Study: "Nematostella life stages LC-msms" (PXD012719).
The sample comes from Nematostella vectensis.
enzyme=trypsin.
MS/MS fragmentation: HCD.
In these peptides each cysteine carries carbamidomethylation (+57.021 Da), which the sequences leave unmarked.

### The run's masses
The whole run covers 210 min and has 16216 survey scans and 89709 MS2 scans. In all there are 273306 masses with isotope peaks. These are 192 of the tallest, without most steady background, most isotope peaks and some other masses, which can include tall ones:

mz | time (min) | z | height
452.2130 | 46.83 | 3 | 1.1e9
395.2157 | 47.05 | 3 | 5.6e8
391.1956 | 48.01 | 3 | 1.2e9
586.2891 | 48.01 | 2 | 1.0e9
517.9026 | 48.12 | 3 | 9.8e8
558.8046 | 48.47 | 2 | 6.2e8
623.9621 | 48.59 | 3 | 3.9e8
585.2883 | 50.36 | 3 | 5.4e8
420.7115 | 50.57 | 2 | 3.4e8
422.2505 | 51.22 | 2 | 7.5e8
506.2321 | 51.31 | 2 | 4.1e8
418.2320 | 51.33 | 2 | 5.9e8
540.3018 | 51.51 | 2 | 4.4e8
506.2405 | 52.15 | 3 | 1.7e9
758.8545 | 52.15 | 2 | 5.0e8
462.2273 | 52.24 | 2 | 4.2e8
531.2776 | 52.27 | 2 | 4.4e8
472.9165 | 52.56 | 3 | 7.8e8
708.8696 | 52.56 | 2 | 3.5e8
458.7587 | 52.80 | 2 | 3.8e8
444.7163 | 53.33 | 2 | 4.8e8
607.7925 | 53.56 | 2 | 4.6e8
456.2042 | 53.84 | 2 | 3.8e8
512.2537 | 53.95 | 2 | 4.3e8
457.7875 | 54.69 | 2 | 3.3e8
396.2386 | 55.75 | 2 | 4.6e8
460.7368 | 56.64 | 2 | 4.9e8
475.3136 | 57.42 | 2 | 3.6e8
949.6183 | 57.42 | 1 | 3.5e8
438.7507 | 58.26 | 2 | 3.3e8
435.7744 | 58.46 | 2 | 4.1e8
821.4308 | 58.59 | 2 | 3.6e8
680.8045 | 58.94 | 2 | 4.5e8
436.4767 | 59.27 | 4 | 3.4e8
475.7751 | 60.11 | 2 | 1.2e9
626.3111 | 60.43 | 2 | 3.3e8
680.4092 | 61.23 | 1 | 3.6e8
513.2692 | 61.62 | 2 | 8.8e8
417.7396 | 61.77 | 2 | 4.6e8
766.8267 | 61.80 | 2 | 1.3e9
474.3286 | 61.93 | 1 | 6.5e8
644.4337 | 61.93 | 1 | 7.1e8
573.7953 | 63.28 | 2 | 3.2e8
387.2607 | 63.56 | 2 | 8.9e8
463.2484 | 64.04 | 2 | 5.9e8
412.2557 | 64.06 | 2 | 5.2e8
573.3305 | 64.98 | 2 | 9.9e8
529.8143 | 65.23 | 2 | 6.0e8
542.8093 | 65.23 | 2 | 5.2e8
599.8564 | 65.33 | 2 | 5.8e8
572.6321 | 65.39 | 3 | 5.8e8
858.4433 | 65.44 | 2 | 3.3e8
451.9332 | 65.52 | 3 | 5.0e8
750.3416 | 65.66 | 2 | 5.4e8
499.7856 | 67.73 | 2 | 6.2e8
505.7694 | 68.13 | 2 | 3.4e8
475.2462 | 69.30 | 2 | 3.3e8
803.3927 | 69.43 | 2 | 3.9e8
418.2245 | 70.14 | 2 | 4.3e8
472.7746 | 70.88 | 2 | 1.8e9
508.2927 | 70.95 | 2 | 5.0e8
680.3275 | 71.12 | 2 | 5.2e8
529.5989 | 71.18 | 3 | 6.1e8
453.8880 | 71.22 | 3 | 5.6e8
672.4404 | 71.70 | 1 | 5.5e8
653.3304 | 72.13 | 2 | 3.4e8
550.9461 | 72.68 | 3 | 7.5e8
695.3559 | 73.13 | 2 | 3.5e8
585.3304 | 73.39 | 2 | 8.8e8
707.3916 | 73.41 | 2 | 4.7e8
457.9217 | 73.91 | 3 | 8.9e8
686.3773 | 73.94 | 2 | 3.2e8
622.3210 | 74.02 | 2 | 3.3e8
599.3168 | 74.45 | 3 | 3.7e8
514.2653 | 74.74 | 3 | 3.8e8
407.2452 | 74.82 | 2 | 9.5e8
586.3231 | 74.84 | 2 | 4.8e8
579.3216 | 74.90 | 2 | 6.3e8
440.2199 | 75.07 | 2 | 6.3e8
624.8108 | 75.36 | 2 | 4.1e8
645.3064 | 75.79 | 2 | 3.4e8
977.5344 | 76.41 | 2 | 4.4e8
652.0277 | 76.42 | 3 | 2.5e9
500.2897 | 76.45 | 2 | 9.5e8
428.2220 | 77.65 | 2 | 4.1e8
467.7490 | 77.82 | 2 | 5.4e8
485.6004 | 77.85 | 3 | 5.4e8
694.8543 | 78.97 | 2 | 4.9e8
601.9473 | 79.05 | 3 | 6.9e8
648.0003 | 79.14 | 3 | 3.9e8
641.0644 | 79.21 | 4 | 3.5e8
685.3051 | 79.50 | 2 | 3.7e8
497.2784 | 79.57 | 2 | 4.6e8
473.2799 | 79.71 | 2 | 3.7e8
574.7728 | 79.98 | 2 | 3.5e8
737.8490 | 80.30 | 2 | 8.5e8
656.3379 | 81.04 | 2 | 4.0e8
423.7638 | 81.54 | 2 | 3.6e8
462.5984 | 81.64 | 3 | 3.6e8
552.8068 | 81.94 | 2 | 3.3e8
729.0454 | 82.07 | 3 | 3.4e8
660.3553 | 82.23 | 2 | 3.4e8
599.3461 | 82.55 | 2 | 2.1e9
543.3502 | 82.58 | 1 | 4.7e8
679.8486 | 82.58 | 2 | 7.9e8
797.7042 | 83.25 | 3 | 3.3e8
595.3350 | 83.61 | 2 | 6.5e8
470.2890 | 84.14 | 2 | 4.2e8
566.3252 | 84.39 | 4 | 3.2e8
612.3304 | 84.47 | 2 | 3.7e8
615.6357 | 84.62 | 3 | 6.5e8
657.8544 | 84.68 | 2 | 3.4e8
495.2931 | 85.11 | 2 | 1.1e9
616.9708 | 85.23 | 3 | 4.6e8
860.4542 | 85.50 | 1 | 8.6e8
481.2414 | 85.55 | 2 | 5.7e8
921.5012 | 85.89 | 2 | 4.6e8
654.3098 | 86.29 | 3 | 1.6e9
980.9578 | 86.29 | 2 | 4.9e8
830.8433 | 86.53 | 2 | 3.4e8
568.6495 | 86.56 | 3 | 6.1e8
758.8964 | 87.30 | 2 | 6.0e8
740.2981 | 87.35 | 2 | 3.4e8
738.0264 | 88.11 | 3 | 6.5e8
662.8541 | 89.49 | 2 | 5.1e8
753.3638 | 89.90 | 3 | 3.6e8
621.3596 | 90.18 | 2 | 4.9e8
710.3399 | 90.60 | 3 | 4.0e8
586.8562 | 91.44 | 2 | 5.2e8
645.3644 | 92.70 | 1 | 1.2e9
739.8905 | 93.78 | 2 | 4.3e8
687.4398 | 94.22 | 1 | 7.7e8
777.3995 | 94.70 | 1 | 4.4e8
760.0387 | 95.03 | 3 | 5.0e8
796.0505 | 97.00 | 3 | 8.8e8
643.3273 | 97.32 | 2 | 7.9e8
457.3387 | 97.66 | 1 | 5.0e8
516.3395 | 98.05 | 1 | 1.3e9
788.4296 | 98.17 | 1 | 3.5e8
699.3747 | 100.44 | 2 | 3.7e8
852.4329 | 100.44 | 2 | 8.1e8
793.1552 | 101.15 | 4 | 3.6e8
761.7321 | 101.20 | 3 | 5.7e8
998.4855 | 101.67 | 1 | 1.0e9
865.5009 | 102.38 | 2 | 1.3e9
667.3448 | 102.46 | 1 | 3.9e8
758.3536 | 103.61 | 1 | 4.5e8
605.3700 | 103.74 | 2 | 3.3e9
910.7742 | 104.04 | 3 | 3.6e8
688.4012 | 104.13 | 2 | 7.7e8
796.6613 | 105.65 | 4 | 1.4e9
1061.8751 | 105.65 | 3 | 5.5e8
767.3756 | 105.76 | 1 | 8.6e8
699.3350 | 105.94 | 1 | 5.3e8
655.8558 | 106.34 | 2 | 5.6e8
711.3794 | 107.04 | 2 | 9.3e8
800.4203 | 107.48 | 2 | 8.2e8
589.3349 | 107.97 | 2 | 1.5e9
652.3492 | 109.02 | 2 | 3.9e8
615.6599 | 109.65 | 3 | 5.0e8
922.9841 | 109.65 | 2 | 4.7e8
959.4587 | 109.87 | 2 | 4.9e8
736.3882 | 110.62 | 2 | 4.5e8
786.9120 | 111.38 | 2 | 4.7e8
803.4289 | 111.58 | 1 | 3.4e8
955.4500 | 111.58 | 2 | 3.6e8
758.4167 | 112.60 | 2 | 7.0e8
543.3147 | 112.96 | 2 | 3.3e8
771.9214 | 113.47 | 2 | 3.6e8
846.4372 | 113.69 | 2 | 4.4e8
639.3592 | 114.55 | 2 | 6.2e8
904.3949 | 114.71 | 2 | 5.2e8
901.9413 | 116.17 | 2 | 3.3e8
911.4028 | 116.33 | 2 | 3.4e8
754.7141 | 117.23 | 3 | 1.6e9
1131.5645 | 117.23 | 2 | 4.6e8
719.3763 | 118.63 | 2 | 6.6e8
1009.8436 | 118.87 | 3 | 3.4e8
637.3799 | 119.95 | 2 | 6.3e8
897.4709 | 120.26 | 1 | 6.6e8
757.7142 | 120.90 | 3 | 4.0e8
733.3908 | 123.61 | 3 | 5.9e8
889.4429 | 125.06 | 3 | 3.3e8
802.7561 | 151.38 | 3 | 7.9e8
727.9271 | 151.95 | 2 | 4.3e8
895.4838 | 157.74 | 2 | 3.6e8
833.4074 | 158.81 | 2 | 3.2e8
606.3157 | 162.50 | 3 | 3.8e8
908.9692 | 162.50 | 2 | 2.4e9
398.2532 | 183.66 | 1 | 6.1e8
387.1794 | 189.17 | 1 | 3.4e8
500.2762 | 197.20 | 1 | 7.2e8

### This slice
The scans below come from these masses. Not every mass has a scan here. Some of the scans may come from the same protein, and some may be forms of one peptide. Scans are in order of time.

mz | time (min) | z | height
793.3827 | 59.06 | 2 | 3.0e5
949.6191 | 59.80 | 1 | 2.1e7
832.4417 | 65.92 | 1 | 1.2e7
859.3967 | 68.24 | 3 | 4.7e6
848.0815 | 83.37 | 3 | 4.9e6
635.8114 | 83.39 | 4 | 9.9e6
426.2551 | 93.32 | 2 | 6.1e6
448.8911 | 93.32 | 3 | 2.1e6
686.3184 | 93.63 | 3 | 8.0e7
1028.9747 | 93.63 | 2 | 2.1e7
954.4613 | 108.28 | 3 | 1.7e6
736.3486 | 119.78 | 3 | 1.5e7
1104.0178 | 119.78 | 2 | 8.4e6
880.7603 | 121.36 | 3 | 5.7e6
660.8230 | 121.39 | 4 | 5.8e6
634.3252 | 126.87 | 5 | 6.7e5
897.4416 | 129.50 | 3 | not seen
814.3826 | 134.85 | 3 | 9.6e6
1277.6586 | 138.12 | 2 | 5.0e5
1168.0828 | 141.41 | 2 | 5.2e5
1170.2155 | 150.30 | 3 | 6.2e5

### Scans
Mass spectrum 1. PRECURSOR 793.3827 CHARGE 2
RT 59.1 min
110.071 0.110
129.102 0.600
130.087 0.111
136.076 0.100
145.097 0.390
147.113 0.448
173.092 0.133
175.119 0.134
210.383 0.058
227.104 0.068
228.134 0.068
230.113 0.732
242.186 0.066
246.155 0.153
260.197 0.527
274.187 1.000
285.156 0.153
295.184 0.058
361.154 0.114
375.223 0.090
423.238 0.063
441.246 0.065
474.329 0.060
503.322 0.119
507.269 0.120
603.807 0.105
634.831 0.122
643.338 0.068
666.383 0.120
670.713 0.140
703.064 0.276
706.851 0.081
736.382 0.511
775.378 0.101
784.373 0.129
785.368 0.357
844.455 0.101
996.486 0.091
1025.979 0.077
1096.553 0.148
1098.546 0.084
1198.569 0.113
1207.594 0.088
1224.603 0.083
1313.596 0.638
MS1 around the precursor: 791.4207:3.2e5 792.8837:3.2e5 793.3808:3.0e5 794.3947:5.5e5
Annotation:
129.102: y1-H2O
130.087: y1-NH3
136.076: imm(Y)
145.097: a2
147.113: y1
173.092: b2
230.113: b3
242.186: y2-H2O
260.197: y2
361.154: b4
375.223: y3
503.322: y4
603.807: y10-H2O^2
666.383: y5
784.373: parent-NH3^2
1096.553: y9
1207.594: y10-NH3
1224.603: y10
ID: TAGMQTDDVYKDIK picked at isotope +1 - firm
Protein: choline-phosphate cytidylyltransferase (NEMVEDRAFT_v1g110742, A7SAC0)

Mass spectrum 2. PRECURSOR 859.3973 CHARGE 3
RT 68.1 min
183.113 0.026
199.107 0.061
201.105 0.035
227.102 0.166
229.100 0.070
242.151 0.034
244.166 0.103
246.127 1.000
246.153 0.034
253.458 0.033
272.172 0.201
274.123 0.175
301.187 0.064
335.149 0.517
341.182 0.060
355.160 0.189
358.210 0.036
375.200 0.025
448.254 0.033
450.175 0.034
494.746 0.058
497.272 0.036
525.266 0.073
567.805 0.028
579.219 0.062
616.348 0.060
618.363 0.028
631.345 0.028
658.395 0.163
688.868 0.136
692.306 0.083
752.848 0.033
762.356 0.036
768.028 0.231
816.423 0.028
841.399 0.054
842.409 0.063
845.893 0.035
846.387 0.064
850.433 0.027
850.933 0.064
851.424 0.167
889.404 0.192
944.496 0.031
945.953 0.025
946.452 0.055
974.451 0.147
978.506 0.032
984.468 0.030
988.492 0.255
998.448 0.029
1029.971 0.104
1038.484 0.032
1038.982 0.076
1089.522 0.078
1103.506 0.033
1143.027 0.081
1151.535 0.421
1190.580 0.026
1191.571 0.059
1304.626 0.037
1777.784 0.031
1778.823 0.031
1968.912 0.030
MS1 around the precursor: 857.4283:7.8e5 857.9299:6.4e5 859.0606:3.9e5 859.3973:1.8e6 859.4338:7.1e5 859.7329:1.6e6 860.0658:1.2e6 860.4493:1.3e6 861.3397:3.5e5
Annotation: none made
ID: unassigned

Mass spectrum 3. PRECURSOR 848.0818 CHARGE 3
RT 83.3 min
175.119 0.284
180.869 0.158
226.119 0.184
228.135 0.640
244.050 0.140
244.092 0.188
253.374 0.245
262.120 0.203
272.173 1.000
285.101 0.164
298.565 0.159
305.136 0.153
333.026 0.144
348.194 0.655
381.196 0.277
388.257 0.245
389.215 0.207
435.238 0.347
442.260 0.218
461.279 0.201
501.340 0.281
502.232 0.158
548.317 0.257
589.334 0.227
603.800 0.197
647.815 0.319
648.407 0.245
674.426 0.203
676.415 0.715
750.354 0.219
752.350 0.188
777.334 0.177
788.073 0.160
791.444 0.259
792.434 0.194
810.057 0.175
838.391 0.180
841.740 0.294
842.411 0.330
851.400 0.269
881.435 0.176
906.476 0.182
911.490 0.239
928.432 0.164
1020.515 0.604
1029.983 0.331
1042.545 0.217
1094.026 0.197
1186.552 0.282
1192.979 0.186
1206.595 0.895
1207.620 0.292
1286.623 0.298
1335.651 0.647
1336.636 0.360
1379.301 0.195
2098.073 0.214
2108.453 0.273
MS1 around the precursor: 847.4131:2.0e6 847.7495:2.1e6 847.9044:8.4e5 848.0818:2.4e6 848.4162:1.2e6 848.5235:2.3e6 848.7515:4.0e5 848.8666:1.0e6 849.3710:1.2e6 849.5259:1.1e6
Annotation:
175.119: y1
228.135: b2
244.092: internal NE
272.173: y2
435.238: y3
548.317: y4
603.800: y9^2
676.415: y5
752.350: b12-NH3^2
791.444: y6
841.740: parent-NH3^3
906.476: y7
911.490: b8
1020.515: y8
1042.545: b9
1206.595: y9
1335.651: y10
ID: INQKNELAMYEWNDDKLYPR picked at isotope +2 - firm
Protein: GH18 domain-containing protein (NEMVEDRAFT_v1g177213, A7RFM3)

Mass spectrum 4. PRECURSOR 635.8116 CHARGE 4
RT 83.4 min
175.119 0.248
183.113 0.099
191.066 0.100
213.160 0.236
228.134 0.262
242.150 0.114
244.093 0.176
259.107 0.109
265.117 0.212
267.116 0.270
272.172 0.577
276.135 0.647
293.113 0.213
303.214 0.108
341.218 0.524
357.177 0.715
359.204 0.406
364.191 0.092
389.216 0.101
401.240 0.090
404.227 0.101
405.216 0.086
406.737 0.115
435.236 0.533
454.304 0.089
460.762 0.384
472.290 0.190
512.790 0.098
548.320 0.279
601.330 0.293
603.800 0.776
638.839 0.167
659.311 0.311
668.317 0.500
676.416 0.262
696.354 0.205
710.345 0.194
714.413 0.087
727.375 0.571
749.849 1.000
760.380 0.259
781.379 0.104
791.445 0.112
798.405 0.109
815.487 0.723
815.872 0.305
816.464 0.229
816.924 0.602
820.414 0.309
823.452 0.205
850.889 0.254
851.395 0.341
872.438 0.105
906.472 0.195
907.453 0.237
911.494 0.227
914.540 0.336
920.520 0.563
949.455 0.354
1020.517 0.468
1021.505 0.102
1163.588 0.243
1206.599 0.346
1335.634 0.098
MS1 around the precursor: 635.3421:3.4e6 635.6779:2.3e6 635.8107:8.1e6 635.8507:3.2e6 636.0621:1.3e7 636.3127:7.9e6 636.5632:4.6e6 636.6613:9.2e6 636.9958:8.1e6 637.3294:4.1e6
Annotation:
175.119: y1
228.134: b2
272.172: y2
357.177: internal NEL
364.191: b6^2
435.236: y3
548.320: y4
603.800: y9^2
659.311: b11-NH3^2
668.317: y10^2
676.416: y5
710.345: b6-NH3
727.375: b6
749.849: y11^2
791.445: y6
850.889: y13^2
851.395: y13^2 isotope
906.472: y7
911.494: b8
1020.517: y8
1206.599: y9
1335.634: y10
ID: INQKNELAMYEWNDDKLYPR - firm
Protein: GH18 domain-containing protein (NEMVEDRAFT_v1g177213, A7RFM3)

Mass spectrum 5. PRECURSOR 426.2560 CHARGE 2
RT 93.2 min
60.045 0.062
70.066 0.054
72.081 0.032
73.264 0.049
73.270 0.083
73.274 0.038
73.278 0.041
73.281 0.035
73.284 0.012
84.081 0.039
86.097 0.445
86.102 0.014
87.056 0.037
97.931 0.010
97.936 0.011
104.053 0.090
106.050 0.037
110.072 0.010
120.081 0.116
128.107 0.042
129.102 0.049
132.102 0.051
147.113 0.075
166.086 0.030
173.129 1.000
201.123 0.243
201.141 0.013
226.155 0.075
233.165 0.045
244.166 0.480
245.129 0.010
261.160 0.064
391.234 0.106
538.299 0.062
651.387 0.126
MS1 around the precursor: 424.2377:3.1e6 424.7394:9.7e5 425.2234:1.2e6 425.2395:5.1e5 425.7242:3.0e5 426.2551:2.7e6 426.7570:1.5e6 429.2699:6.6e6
Annotation:
60.045: a1
70.066: imm(P)
84.081: imm(K-NH3)
86.097: imm(L/I)
120.081: imm(F)
129.102: y1-H2O
147.113: y1
173.129: a2
201.123: b2
226.155: y2-H2O
233.165: internal LF-CO
244.166: y2
245.129: internal FP
261.160: internal LF
391.234: y3
538.299: y4
651.387: y5
ID: SILFFPK - firm
Protein: Aminopeptidase P N-terminal domain-containing protein (NEMVEDRAFT_v1g142555, A7T220)

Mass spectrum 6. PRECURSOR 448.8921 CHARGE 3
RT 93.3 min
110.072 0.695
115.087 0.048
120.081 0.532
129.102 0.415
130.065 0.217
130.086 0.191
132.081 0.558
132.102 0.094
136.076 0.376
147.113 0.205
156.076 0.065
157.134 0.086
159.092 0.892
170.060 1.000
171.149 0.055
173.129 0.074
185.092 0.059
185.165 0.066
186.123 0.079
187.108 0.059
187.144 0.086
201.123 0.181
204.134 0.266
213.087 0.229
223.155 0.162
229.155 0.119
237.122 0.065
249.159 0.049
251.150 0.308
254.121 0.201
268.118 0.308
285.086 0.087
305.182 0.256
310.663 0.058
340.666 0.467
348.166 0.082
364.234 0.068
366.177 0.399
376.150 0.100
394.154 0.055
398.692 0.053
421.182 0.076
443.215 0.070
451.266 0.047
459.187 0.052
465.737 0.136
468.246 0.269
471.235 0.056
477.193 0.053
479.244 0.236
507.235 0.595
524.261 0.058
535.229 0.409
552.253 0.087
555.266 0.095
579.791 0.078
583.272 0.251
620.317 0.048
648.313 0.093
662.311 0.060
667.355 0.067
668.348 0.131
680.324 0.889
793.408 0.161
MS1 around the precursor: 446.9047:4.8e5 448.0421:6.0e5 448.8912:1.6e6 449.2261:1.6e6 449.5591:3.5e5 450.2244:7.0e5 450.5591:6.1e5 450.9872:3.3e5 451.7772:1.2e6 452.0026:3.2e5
Annotation:
110.072: imm(H)
129.102: y1-H2O
130.086: y1-NH3
136.076: imm(Y)
147.113: y1
159.092: imm(W)
185.092: internal PD-CO
186.123: y2-H2O
187.108: y2-NH3
204.134: y2
213.087: internal PD
223.155: internal LH-CO
251.150: internal LH
305.182: y3
340.666: y6^2
364.234: internal LHL
366.177: internal DLH
376.150: internal PDY
443.215: parent-NH3^3
465.737: y8^2
468.246: y4
524.261: a4
552.253: b4
579.791: y10^2
583.272: y5
662.311: y6-H2O
680.324: y6
793.408: y7
ID: WDLHLPDYTGK - firm
Protein: SH2 domain-containing protein (NEMVEDRAFT_v1g91231, A7RRM1)

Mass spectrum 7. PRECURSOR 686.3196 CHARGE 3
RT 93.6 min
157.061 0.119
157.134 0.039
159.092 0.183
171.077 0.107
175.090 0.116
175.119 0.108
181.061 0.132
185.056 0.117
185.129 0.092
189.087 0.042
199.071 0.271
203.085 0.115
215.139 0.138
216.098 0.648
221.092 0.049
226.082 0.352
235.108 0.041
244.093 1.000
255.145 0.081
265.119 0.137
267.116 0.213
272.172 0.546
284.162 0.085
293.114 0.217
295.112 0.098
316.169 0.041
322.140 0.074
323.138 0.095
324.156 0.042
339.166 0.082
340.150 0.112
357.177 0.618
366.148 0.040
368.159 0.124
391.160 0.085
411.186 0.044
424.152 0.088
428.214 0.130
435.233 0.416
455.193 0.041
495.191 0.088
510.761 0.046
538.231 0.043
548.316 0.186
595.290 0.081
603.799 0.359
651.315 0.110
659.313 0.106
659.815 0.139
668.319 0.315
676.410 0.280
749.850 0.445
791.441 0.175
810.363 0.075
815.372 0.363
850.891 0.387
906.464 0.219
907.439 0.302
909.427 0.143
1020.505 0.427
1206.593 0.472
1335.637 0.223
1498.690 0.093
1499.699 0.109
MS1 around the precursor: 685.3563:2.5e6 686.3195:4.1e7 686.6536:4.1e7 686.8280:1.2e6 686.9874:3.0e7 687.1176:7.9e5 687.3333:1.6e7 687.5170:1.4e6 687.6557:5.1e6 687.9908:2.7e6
Compared with scan 4, this peptide measures about 483.28 Da lighter. Recurring here: scan 4's y7, y8, y9, y9^2, y10, y10^2, y11^2 and y13^2. Moved by the same mass: that scan's b6 to 244.093 (b2 here), b8 to 428.214 (b4 here).
Annotation:
157.134: internal LA-CO
159.092: imm(W)
175.090: internal AM-CO
175.119: y1
185.129: internal LA
203.085: internal AM
216.098: a2
226.082: b2-H2O
244.093: b2
255.145: y2-NH3
265.119: internal YE-CO
267.116: internal MY-CO
272.172: y2
293.114: internal YE
295.112: internal MY
316.169: internal LAM
339.166: b3-H2O
340.150: b3-NH3
357.177: b3
366.148: internal AMY
411.186: b4-NH3
424.152: internal MYE
428.214: b4
435.233: y3
495.191: internal AMYE
510.761: y8^2
548.316: y4
595.290: y9-NH3^2
603.799: y9^2
659.313: y10-H2O^2
659.815: y10-H2O^2 isotope
668.319: y10^2
676.410: y5
749.850: y11^2
791.441: y6
815.372: y12^2
850.891: y13^2
906.464: y7
907.439: y14^2
1020.505: y8
1206.593: y9
1335.637: y10
1498.690: y11
1499.699: y11 isotope
ID: NELAMYEWNDDKLYPR - firm
Protein: GH18 domain-containing protein (NEMVEDRAFT_v1g177213, A7RFM3)

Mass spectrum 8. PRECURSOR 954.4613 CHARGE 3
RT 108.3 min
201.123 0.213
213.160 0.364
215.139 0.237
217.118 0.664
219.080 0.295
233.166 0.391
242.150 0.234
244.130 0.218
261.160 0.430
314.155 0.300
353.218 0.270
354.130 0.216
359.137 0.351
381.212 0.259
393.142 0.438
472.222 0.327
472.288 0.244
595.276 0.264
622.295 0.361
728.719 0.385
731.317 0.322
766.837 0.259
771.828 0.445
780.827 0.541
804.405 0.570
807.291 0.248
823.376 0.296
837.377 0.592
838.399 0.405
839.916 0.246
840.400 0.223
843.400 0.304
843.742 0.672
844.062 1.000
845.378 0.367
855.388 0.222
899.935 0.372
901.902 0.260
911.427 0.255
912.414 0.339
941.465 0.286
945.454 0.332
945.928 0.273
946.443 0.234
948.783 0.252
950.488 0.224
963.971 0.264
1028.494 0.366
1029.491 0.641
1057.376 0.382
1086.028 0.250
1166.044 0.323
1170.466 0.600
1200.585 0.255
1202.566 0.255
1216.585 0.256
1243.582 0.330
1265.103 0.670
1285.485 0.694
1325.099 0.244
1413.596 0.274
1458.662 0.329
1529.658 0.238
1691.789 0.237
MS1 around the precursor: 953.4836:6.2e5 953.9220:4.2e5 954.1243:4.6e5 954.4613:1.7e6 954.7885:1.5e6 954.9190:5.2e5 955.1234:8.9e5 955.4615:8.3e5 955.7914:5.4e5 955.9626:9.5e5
Annotation:
219.080: b2
314.155: b3-H2O
359.137: internal PTC
472.222: internal IPTC
472.288: y4
804.405: y8
843.400: y16^2
899.935: y17^2
941.465: y9
963.971: y18^2
1028.494: y10
1029.491: y19^2
1086.028: y20^2
1166.044: y21^2
1200.585: y12
1216.585: y22^2
1265.103: y23^2
1458.662: y14
ID: MSIPTCIMQLQVEETASHGGSMPTVR picked at isotope +1 - good
Protein: COMM domain-containing protein (NEMVEDRAFT_v1g121194, A7SK29)

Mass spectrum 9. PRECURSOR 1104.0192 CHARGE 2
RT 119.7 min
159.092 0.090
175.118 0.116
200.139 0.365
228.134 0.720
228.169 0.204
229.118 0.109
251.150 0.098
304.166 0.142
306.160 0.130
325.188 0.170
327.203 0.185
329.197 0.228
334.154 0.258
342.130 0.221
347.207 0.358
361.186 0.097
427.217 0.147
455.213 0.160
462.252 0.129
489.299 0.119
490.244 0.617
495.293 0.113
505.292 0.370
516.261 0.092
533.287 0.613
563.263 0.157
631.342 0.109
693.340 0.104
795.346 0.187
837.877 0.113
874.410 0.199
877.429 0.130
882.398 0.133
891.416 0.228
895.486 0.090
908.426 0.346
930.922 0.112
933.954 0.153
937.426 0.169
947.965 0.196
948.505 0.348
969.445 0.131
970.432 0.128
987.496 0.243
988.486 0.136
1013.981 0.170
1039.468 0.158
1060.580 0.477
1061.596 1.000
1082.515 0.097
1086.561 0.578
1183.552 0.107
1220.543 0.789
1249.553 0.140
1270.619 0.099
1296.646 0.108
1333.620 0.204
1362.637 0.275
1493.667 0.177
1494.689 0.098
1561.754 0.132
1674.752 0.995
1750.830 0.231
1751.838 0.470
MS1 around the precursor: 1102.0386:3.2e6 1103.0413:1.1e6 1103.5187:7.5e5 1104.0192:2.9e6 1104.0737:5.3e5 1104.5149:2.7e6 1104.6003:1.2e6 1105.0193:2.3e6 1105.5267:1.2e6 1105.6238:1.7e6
Annotation:
159.092: imm(W)
200.139: b2
329.197: b3-H2O
342.130: internal PED
347.207: b3
455.213: internal PEDI
462.252: internal KFW
505.292: a4
516.261: b4-NH3
533.287: b4
563.263: y4
837.877: y14^2
874.410: b7
891.416: b15^2
930.922: y15^2
937.426: y7
947.965: b16^2
987.496: b8
1220.543: y10
1270.619: b11
1333.620: y11
1674.752: y14
ID: AKFWPEDIPADLCTHLMY - firm
Protein: GH18 domain-containing protein (NEMVEDRAFT_v1g177213, A7RFM3)

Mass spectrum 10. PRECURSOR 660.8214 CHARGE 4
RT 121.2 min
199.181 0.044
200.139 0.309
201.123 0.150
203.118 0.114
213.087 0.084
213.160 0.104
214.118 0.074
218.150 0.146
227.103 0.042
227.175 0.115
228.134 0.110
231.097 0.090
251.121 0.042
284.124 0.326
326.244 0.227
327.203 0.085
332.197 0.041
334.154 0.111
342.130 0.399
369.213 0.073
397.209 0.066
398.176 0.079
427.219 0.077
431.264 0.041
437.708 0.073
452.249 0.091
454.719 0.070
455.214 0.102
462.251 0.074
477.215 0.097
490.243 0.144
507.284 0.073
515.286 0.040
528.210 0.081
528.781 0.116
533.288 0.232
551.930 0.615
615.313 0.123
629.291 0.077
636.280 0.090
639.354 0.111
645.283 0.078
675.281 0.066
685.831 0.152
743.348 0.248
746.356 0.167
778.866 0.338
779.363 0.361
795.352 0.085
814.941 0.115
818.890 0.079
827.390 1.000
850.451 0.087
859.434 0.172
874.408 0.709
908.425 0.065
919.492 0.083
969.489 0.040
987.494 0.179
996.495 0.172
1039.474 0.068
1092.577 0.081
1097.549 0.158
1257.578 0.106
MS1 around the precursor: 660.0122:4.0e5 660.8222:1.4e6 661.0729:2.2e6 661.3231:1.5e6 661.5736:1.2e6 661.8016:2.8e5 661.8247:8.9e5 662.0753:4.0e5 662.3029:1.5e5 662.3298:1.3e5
Relative to scan 9, the neutral mass is about 433.23 Da heavier. Recurring here: that scan's b2, b4, b7 and b8. Shifted by that mass: that scan's y4 to 996.495 (y8 here).
Annotation:
200.139: b2
201.123: y2-NH3
218.150: y2
227.103: internal PE
284.124: internal PAD
334.154: internal FW
342.130: internal PED
397.209: internal DIPA
437.708: b7^2
452.249: y4
455.214: internal PEDI
462.251: internal KFW
490.243: y8-NH3^2
528.210: internal WPED
533.288: b4
551.930: y14^3
615.313: y5
629.291: y10^2
685.831: y11^2
743.348: y12^2
746.356: y6
778.866: y13^2
779.363: y13^2 isotope
827.390: y14^2
859.434: y7
874.408: b7
969.489: b8-H2O
987.494: b8
996.495: y8
1097.549: y9
1257.578: y10
ID: AKFWPEDIPADLCTHLMYSFAK - firm
Protein: GH18 domain-containing protein (NEMVEDRAFT_v1g177213, A7RFM3)

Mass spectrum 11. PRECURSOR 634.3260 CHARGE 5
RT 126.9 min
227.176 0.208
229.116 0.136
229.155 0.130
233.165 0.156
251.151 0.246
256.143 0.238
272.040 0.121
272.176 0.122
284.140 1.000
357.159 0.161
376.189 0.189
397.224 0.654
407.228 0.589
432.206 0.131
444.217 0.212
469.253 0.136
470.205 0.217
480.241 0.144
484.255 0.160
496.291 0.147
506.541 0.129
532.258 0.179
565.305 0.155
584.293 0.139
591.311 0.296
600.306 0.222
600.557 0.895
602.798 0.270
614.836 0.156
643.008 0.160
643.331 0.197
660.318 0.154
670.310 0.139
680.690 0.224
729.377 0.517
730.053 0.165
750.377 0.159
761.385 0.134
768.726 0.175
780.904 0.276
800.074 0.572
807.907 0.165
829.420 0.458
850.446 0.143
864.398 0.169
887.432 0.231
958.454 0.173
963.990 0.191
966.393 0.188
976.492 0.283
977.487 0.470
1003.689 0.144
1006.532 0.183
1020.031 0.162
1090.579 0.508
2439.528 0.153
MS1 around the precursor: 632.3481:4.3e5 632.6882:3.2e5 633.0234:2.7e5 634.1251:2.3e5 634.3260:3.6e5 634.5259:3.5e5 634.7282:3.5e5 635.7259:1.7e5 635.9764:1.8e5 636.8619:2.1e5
Annotation:
376.189: internal DFI
397.224: internal PWI
407.228: y3
444.217: y7^2
470.205: b4
496.291: internal PWIV
602.798: y10^2
660.318: y11^2
729.377: y18^3
750.377: y6
780.904: y13^2
800.074: y20^3
887.432: y7
958.454: y8
1020.031: y17^2
ID: DAPWIVSPDFIDIHKIDFVAHDDIPYK picked at isotope +1 - good
Protein: choline-phosphate cytidylyltransferase (NEMVEDRAFT_v1g110742, A7SAC0)

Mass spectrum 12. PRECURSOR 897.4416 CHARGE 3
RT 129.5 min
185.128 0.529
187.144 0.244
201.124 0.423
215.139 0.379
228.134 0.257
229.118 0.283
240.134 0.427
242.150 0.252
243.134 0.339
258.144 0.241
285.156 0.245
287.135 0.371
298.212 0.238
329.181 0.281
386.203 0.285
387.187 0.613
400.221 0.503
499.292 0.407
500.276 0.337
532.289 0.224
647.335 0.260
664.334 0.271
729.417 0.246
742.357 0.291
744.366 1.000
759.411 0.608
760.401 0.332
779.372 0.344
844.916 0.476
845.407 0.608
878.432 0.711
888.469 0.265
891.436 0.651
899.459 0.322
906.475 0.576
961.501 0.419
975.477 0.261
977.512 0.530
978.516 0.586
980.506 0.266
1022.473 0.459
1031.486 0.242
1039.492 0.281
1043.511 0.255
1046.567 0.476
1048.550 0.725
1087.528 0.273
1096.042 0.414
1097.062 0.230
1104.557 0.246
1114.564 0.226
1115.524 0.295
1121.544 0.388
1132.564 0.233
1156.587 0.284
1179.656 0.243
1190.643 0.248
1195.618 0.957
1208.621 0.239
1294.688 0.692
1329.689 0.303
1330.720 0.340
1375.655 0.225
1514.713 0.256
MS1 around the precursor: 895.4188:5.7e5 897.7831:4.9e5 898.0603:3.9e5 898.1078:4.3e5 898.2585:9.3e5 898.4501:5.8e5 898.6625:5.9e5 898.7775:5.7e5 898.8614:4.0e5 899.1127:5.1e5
Annotation:
185.128: b2
298.212: b3
532.289: y4
647.335: b6
744.366: y6
891.436: y7
1022.473: y8
1121.544: y9
ID: LALYEGITDAKDMFVMFPDTFHK picked at isotope +1 - good
Protein: COMM domain-containing protein (NEMVEDRAFT_v1g121194, A7SK29)

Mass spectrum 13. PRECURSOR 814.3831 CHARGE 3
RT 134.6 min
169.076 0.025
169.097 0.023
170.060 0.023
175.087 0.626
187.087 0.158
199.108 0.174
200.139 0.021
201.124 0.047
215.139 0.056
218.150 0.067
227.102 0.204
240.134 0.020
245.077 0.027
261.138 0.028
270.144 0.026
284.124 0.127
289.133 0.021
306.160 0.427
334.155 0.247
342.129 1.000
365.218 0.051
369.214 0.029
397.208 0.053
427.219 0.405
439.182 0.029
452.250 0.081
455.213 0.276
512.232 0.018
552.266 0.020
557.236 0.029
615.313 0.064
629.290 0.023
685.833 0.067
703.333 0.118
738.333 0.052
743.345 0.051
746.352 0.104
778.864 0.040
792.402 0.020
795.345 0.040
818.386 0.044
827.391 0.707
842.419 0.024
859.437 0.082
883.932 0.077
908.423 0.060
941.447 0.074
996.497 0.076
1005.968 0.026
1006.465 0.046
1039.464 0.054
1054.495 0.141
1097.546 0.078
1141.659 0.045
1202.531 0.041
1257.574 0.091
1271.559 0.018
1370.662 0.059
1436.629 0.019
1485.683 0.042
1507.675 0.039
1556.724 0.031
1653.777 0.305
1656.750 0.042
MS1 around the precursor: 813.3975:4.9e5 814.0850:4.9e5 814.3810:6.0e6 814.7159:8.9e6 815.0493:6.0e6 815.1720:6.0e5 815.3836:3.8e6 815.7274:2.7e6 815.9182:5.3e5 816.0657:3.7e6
Relative to scan 10, the neutral mass is about 199.13 Da lighter. Recurring here: that scan's y8, y9, y10, y10^2, y11^2, y12^2, y13^2 and y14^2. Shifted by that mass: that scan's b4 to 334.155 (b2 here).
Annotation:
169.097: internal PA
199.108: internal PE-CO
200.139: y2-H2O
201.124: y2-NH3
218.150: y2
227.102: internal PE
245.077: internal ED
284.124: internal PAD
306.160: a2
334.155: b2
342.129: internal PED
365.218: y3
397.208: internal DIPA
452.250: y4
455.213: internal PEDI
512.232: internal LCTH
552.266: internal PEDIP
557.236: internal PADLC
615.313: y5
629.290: y10^2
685.833: y11^2
703.333: y18^3
743.345: y12^2
746.352: y6
778.864: y13^2
818.386: y14-H2O^2
827.391: y14^2
859.437: y7
883.932: y15^2
941.447: y16^2
996.497: y8
1005.968: y17^2
1006.465: y17^2 isotope
1054.495: y18^2
1097.546: y9
1257.574: y10
1370.662: y11
1485.683: y12
1556.724: y13
1653.777: y14
ID: FWPEDIPADLCTHLMYSFAK - firm
Protein: GH18 domain-containing protein (NEMVEDRAFT_v1g177213, A7RFM3)

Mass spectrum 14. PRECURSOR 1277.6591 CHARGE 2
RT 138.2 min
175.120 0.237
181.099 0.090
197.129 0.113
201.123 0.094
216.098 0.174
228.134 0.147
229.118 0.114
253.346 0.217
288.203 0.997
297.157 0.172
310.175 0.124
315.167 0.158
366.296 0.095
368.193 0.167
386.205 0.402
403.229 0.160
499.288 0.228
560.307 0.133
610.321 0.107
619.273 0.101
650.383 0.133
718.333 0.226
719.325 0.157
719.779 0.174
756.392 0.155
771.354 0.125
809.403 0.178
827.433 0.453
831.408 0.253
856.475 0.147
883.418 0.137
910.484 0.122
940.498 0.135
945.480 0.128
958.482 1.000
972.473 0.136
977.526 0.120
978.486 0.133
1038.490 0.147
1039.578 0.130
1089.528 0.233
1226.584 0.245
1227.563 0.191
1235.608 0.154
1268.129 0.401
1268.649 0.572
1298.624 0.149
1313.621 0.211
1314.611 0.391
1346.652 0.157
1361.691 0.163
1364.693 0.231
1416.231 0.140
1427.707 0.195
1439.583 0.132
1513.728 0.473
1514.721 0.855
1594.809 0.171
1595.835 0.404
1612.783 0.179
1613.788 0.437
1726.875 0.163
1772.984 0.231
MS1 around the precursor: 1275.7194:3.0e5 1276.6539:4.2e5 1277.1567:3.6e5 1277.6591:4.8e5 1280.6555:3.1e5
Annotation:
175.120: y1
201.123: internal SL
229.118: internal DL
288.203: y2
297.157: b4-H2O
315.167: b4
368.193: b5-H2O
386.205: b5
403.229: y3
499.288: b6
610.321: b7-H2O
756.392: b8
809.403: b9-H2O
827.433: b9
940.498: b10
958.482: y8
1039.578: b11
1089.528: y9
1226.584: y10
1268.129: parent-NH3^2
1313.621: y11
1513.728: y13
1514.721: y13 isotope
1594.809: b16
1612.783: y14
1613.788: y14 isotope
ID: AATAALEQALVSLSHMPTLEDDLR picked at isotope +2 - firm
Protein: UNC-45/Cro1/She4 central domain-containing protein (NEMVEDRAFT_v1g245134, A7SGJ7)

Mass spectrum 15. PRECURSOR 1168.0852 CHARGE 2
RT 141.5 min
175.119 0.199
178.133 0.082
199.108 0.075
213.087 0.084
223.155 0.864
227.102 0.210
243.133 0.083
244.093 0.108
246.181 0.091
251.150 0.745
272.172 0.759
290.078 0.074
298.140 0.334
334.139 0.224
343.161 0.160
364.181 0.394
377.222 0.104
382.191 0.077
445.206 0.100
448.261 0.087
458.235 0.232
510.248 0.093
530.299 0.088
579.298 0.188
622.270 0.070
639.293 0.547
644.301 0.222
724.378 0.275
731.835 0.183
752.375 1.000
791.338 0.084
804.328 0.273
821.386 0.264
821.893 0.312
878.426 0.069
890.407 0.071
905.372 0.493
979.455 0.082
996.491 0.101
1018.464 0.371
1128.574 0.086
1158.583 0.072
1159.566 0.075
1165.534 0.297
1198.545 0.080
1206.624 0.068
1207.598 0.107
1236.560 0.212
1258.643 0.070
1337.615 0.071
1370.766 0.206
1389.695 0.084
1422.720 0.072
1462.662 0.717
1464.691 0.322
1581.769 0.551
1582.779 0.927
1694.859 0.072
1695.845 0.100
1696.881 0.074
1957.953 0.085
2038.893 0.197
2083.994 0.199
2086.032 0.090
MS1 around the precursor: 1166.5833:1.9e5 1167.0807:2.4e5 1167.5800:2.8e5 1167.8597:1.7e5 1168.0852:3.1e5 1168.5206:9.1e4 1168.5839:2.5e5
Annotation:
223.155: a2
246.181: y2
251.150: b2
343.161: internal ENV
364.181: b3-H2O
377.222: y3
382.191: b3
448.261: y4
510.248: b4
579.298: y5
622.270: b5-NH3
639.293: b5
724.378: a6
752.375: b6
821.386: b14^2
821.893: b14^2 isotope
979.455: b8-NH3
996.491: b8
1158.583: parent-NH3^2
1206.624: y11
1581.769: y14
1582.779: y14 isotope
1694.859: y15
ID: HIMQELPFMATENVIMAMVK picked at isotope +2 - fair or HIMQELPFMATEN(deam)VIMAMVK picked at isotope +1 - speculative
Protein: Adenylosuccinate lyase (NEMVEDRAFT_v1g182082, A7RUF4)

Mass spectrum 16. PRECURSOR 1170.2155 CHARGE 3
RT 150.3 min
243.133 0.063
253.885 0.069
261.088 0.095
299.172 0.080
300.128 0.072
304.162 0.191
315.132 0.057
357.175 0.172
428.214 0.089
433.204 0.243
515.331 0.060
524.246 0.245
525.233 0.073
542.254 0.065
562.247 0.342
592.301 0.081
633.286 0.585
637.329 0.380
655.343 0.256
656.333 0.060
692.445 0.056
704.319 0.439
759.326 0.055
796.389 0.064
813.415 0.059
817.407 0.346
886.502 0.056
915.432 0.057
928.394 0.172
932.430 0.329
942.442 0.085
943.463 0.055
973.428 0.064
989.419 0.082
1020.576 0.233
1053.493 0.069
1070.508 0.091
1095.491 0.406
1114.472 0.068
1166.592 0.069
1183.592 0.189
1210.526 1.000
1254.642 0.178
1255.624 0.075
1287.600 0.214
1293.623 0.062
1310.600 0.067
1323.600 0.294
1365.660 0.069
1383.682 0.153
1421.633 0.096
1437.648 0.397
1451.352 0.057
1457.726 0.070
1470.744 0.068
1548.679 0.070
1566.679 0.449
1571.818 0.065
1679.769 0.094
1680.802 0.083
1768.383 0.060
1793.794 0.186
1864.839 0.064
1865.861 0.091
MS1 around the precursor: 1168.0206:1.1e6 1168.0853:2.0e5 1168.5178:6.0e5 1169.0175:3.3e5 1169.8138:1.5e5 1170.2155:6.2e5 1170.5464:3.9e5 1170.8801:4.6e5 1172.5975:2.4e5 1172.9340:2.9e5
Annotation:
243.133: b2
261.088: internal EM
299.172: internal LGQ
300.128: internal GQN
304.162: y2
315.132: internal EAN
357.175: internal NLE
428.214: b4
433.204: y3
524.246: b5-H2O
525.233: b5-NH3
542.254: b5
562.247: y4
633.286: y5
637.329: b6-H2O
655.343: b6
704.319: y6
796.389: b8-NH3
813.415: b8
817.407: y7
932.430: y8
942.442: b9
1053.493: b10-NH3
1070.508: b10
1095.491: y9
1183.592: b11
1210.526: y10
1254.642: b12
1323.600: y11
1365.660: b13-H2O
1383.682: b13
1437.648: y12
1548.679: y13-H2O
1566.679: y13
1679.769: y14
1680.802: y30-H2O^2
1793.794: y15
1864.839: y16
ID: ELGQNISAEQIAEMEANLENIDYDLAAEEER picked at isotope +1 - firm
Protein: Adenylosuccinate lyase (NEMVEDRAFT_v1g182082, A7RUF4)

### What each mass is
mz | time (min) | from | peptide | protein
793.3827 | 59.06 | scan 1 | TAGMQTDDVYKDIK picked at isotope +1 | choline-phosphate cytidylyltransferase (A7SAC0)
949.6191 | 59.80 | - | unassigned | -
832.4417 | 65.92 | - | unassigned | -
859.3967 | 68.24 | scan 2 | unassigned | -
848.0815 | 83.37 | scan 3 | INQKNELAMYEWNDDKLYPR picked at isotope +2 | GH18 domain-containing protein (A7RFM3)
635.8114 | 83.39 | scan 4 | INQKNELAMYEWNDDKLYPR | GH18 domain-containing protein (A7RFM3)
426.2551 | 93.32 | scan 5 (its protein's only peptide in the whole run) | SILFFPK | Aminopeptidase P N-terminal domain-containing protein (A7T220) (rests on one peptide)
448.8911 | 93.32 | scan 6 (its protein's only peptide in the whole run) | WDLHLPDYTGK | SH2 domain-containing protein (A7RRM1) (rests on one peptide)
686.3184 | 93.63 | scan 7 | NELAMYEWNDDKLYPR | GH18 domain-containing protein (A7RFM3)
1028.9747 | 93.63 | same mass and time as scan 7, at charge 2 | NELAMYEWNDDKLYPR | GH18 domain-containing protein (A7RFM3)
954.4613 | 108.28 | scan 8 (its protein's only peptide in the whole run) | MSIPTCIMQLQVEETASHGGSMPTVR picked at isotope +1 | COMM domain-containing protein (A7SK29) (rests on one peptide)
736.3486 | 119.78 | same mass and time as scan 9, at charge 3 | AKFWPEDIPADLCTHLMY | GH18 domain-containing protein (A7RFM3)
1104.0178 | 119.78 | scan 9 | AKFWPEDIPADLCTHLMY | GH18 domain-containing protein (A7RFM3)
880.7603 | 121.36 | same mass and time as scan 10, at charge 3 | AKFWPEDIPADLCTHLMYSFAK | GH18 domain-containing protein (A7RFM3)
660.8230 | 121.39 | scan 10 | AKFWPEDIPADLCTHLMYSFAK | GH18 domain-containing protein (A7RFM3)
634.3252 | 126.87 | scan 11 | DAPWIVSPDFIDIHKIDFVAHDDIPYK picked at isotope +1 | choline-phosphate cytidylyltransferase (A7SAC0)
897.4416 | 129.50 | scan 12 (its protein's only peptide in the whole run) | LALYEGITDAKDMFVMFPDTFHK picked at isotope +1 | COMM domain-containing protein (A7SK29) (rests on one peptide)
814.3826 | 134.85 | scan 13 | FWPEDIPADLCTHLMYSFAK | GH18 domain-containing protein (A7RFM3)
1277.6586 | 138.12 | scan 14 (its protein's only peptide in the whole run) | AATAALEQALVSLSHMPTLEDDLR picked at isotope +2 | UNC-45/Cro1/She4 central domain-containing protein (A7SGJ7) (rests on one peptide)
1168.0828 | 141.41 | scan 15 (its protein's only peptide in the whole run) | HIMQELPFMATENVIMAMVK picked at isotope +2 (uncertain) | Adenylosuccinate lyase (A7RUF4) (rests on one peptide)
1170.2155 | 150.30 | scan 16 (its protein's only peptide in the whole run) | ELGQNISAEQIAEMEANLENIDYDLAAEEER picked at isotope +1 | Adenylosuccinate lyase (A7RUF4) (rests on one peptide)

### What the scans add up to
- Scans 1 and 11: 2 peptides of choline-phosphate cytidylyltransferase (NEMVEDRAFT_v1g110742, A7SAC0). These scans cover residues 75-115 of its 165 residues.
- Scans 3, 4, 7, 9, 10 and 13: 5 peptides of GH18 domain-containing protein (NEMVEDRAFT_v1g177213, A7RFM3). These scans cover residues 36-77 of its 474 residues.
- Scans 8 and 12: 2 peptides of COMM domain-containing protein (NEMVEDRAFT_v1g121194, A7SK29). These scans cover residues 12-34 and 84-109 of its 139 residues.
- Scans 15 and 16: 2 peptides of Adenylosuccinate lyase (NEMVEDRAFT_v1g182082, A7RUF4). These scans cover residues 51-81 and 371-390 of its 483 residues.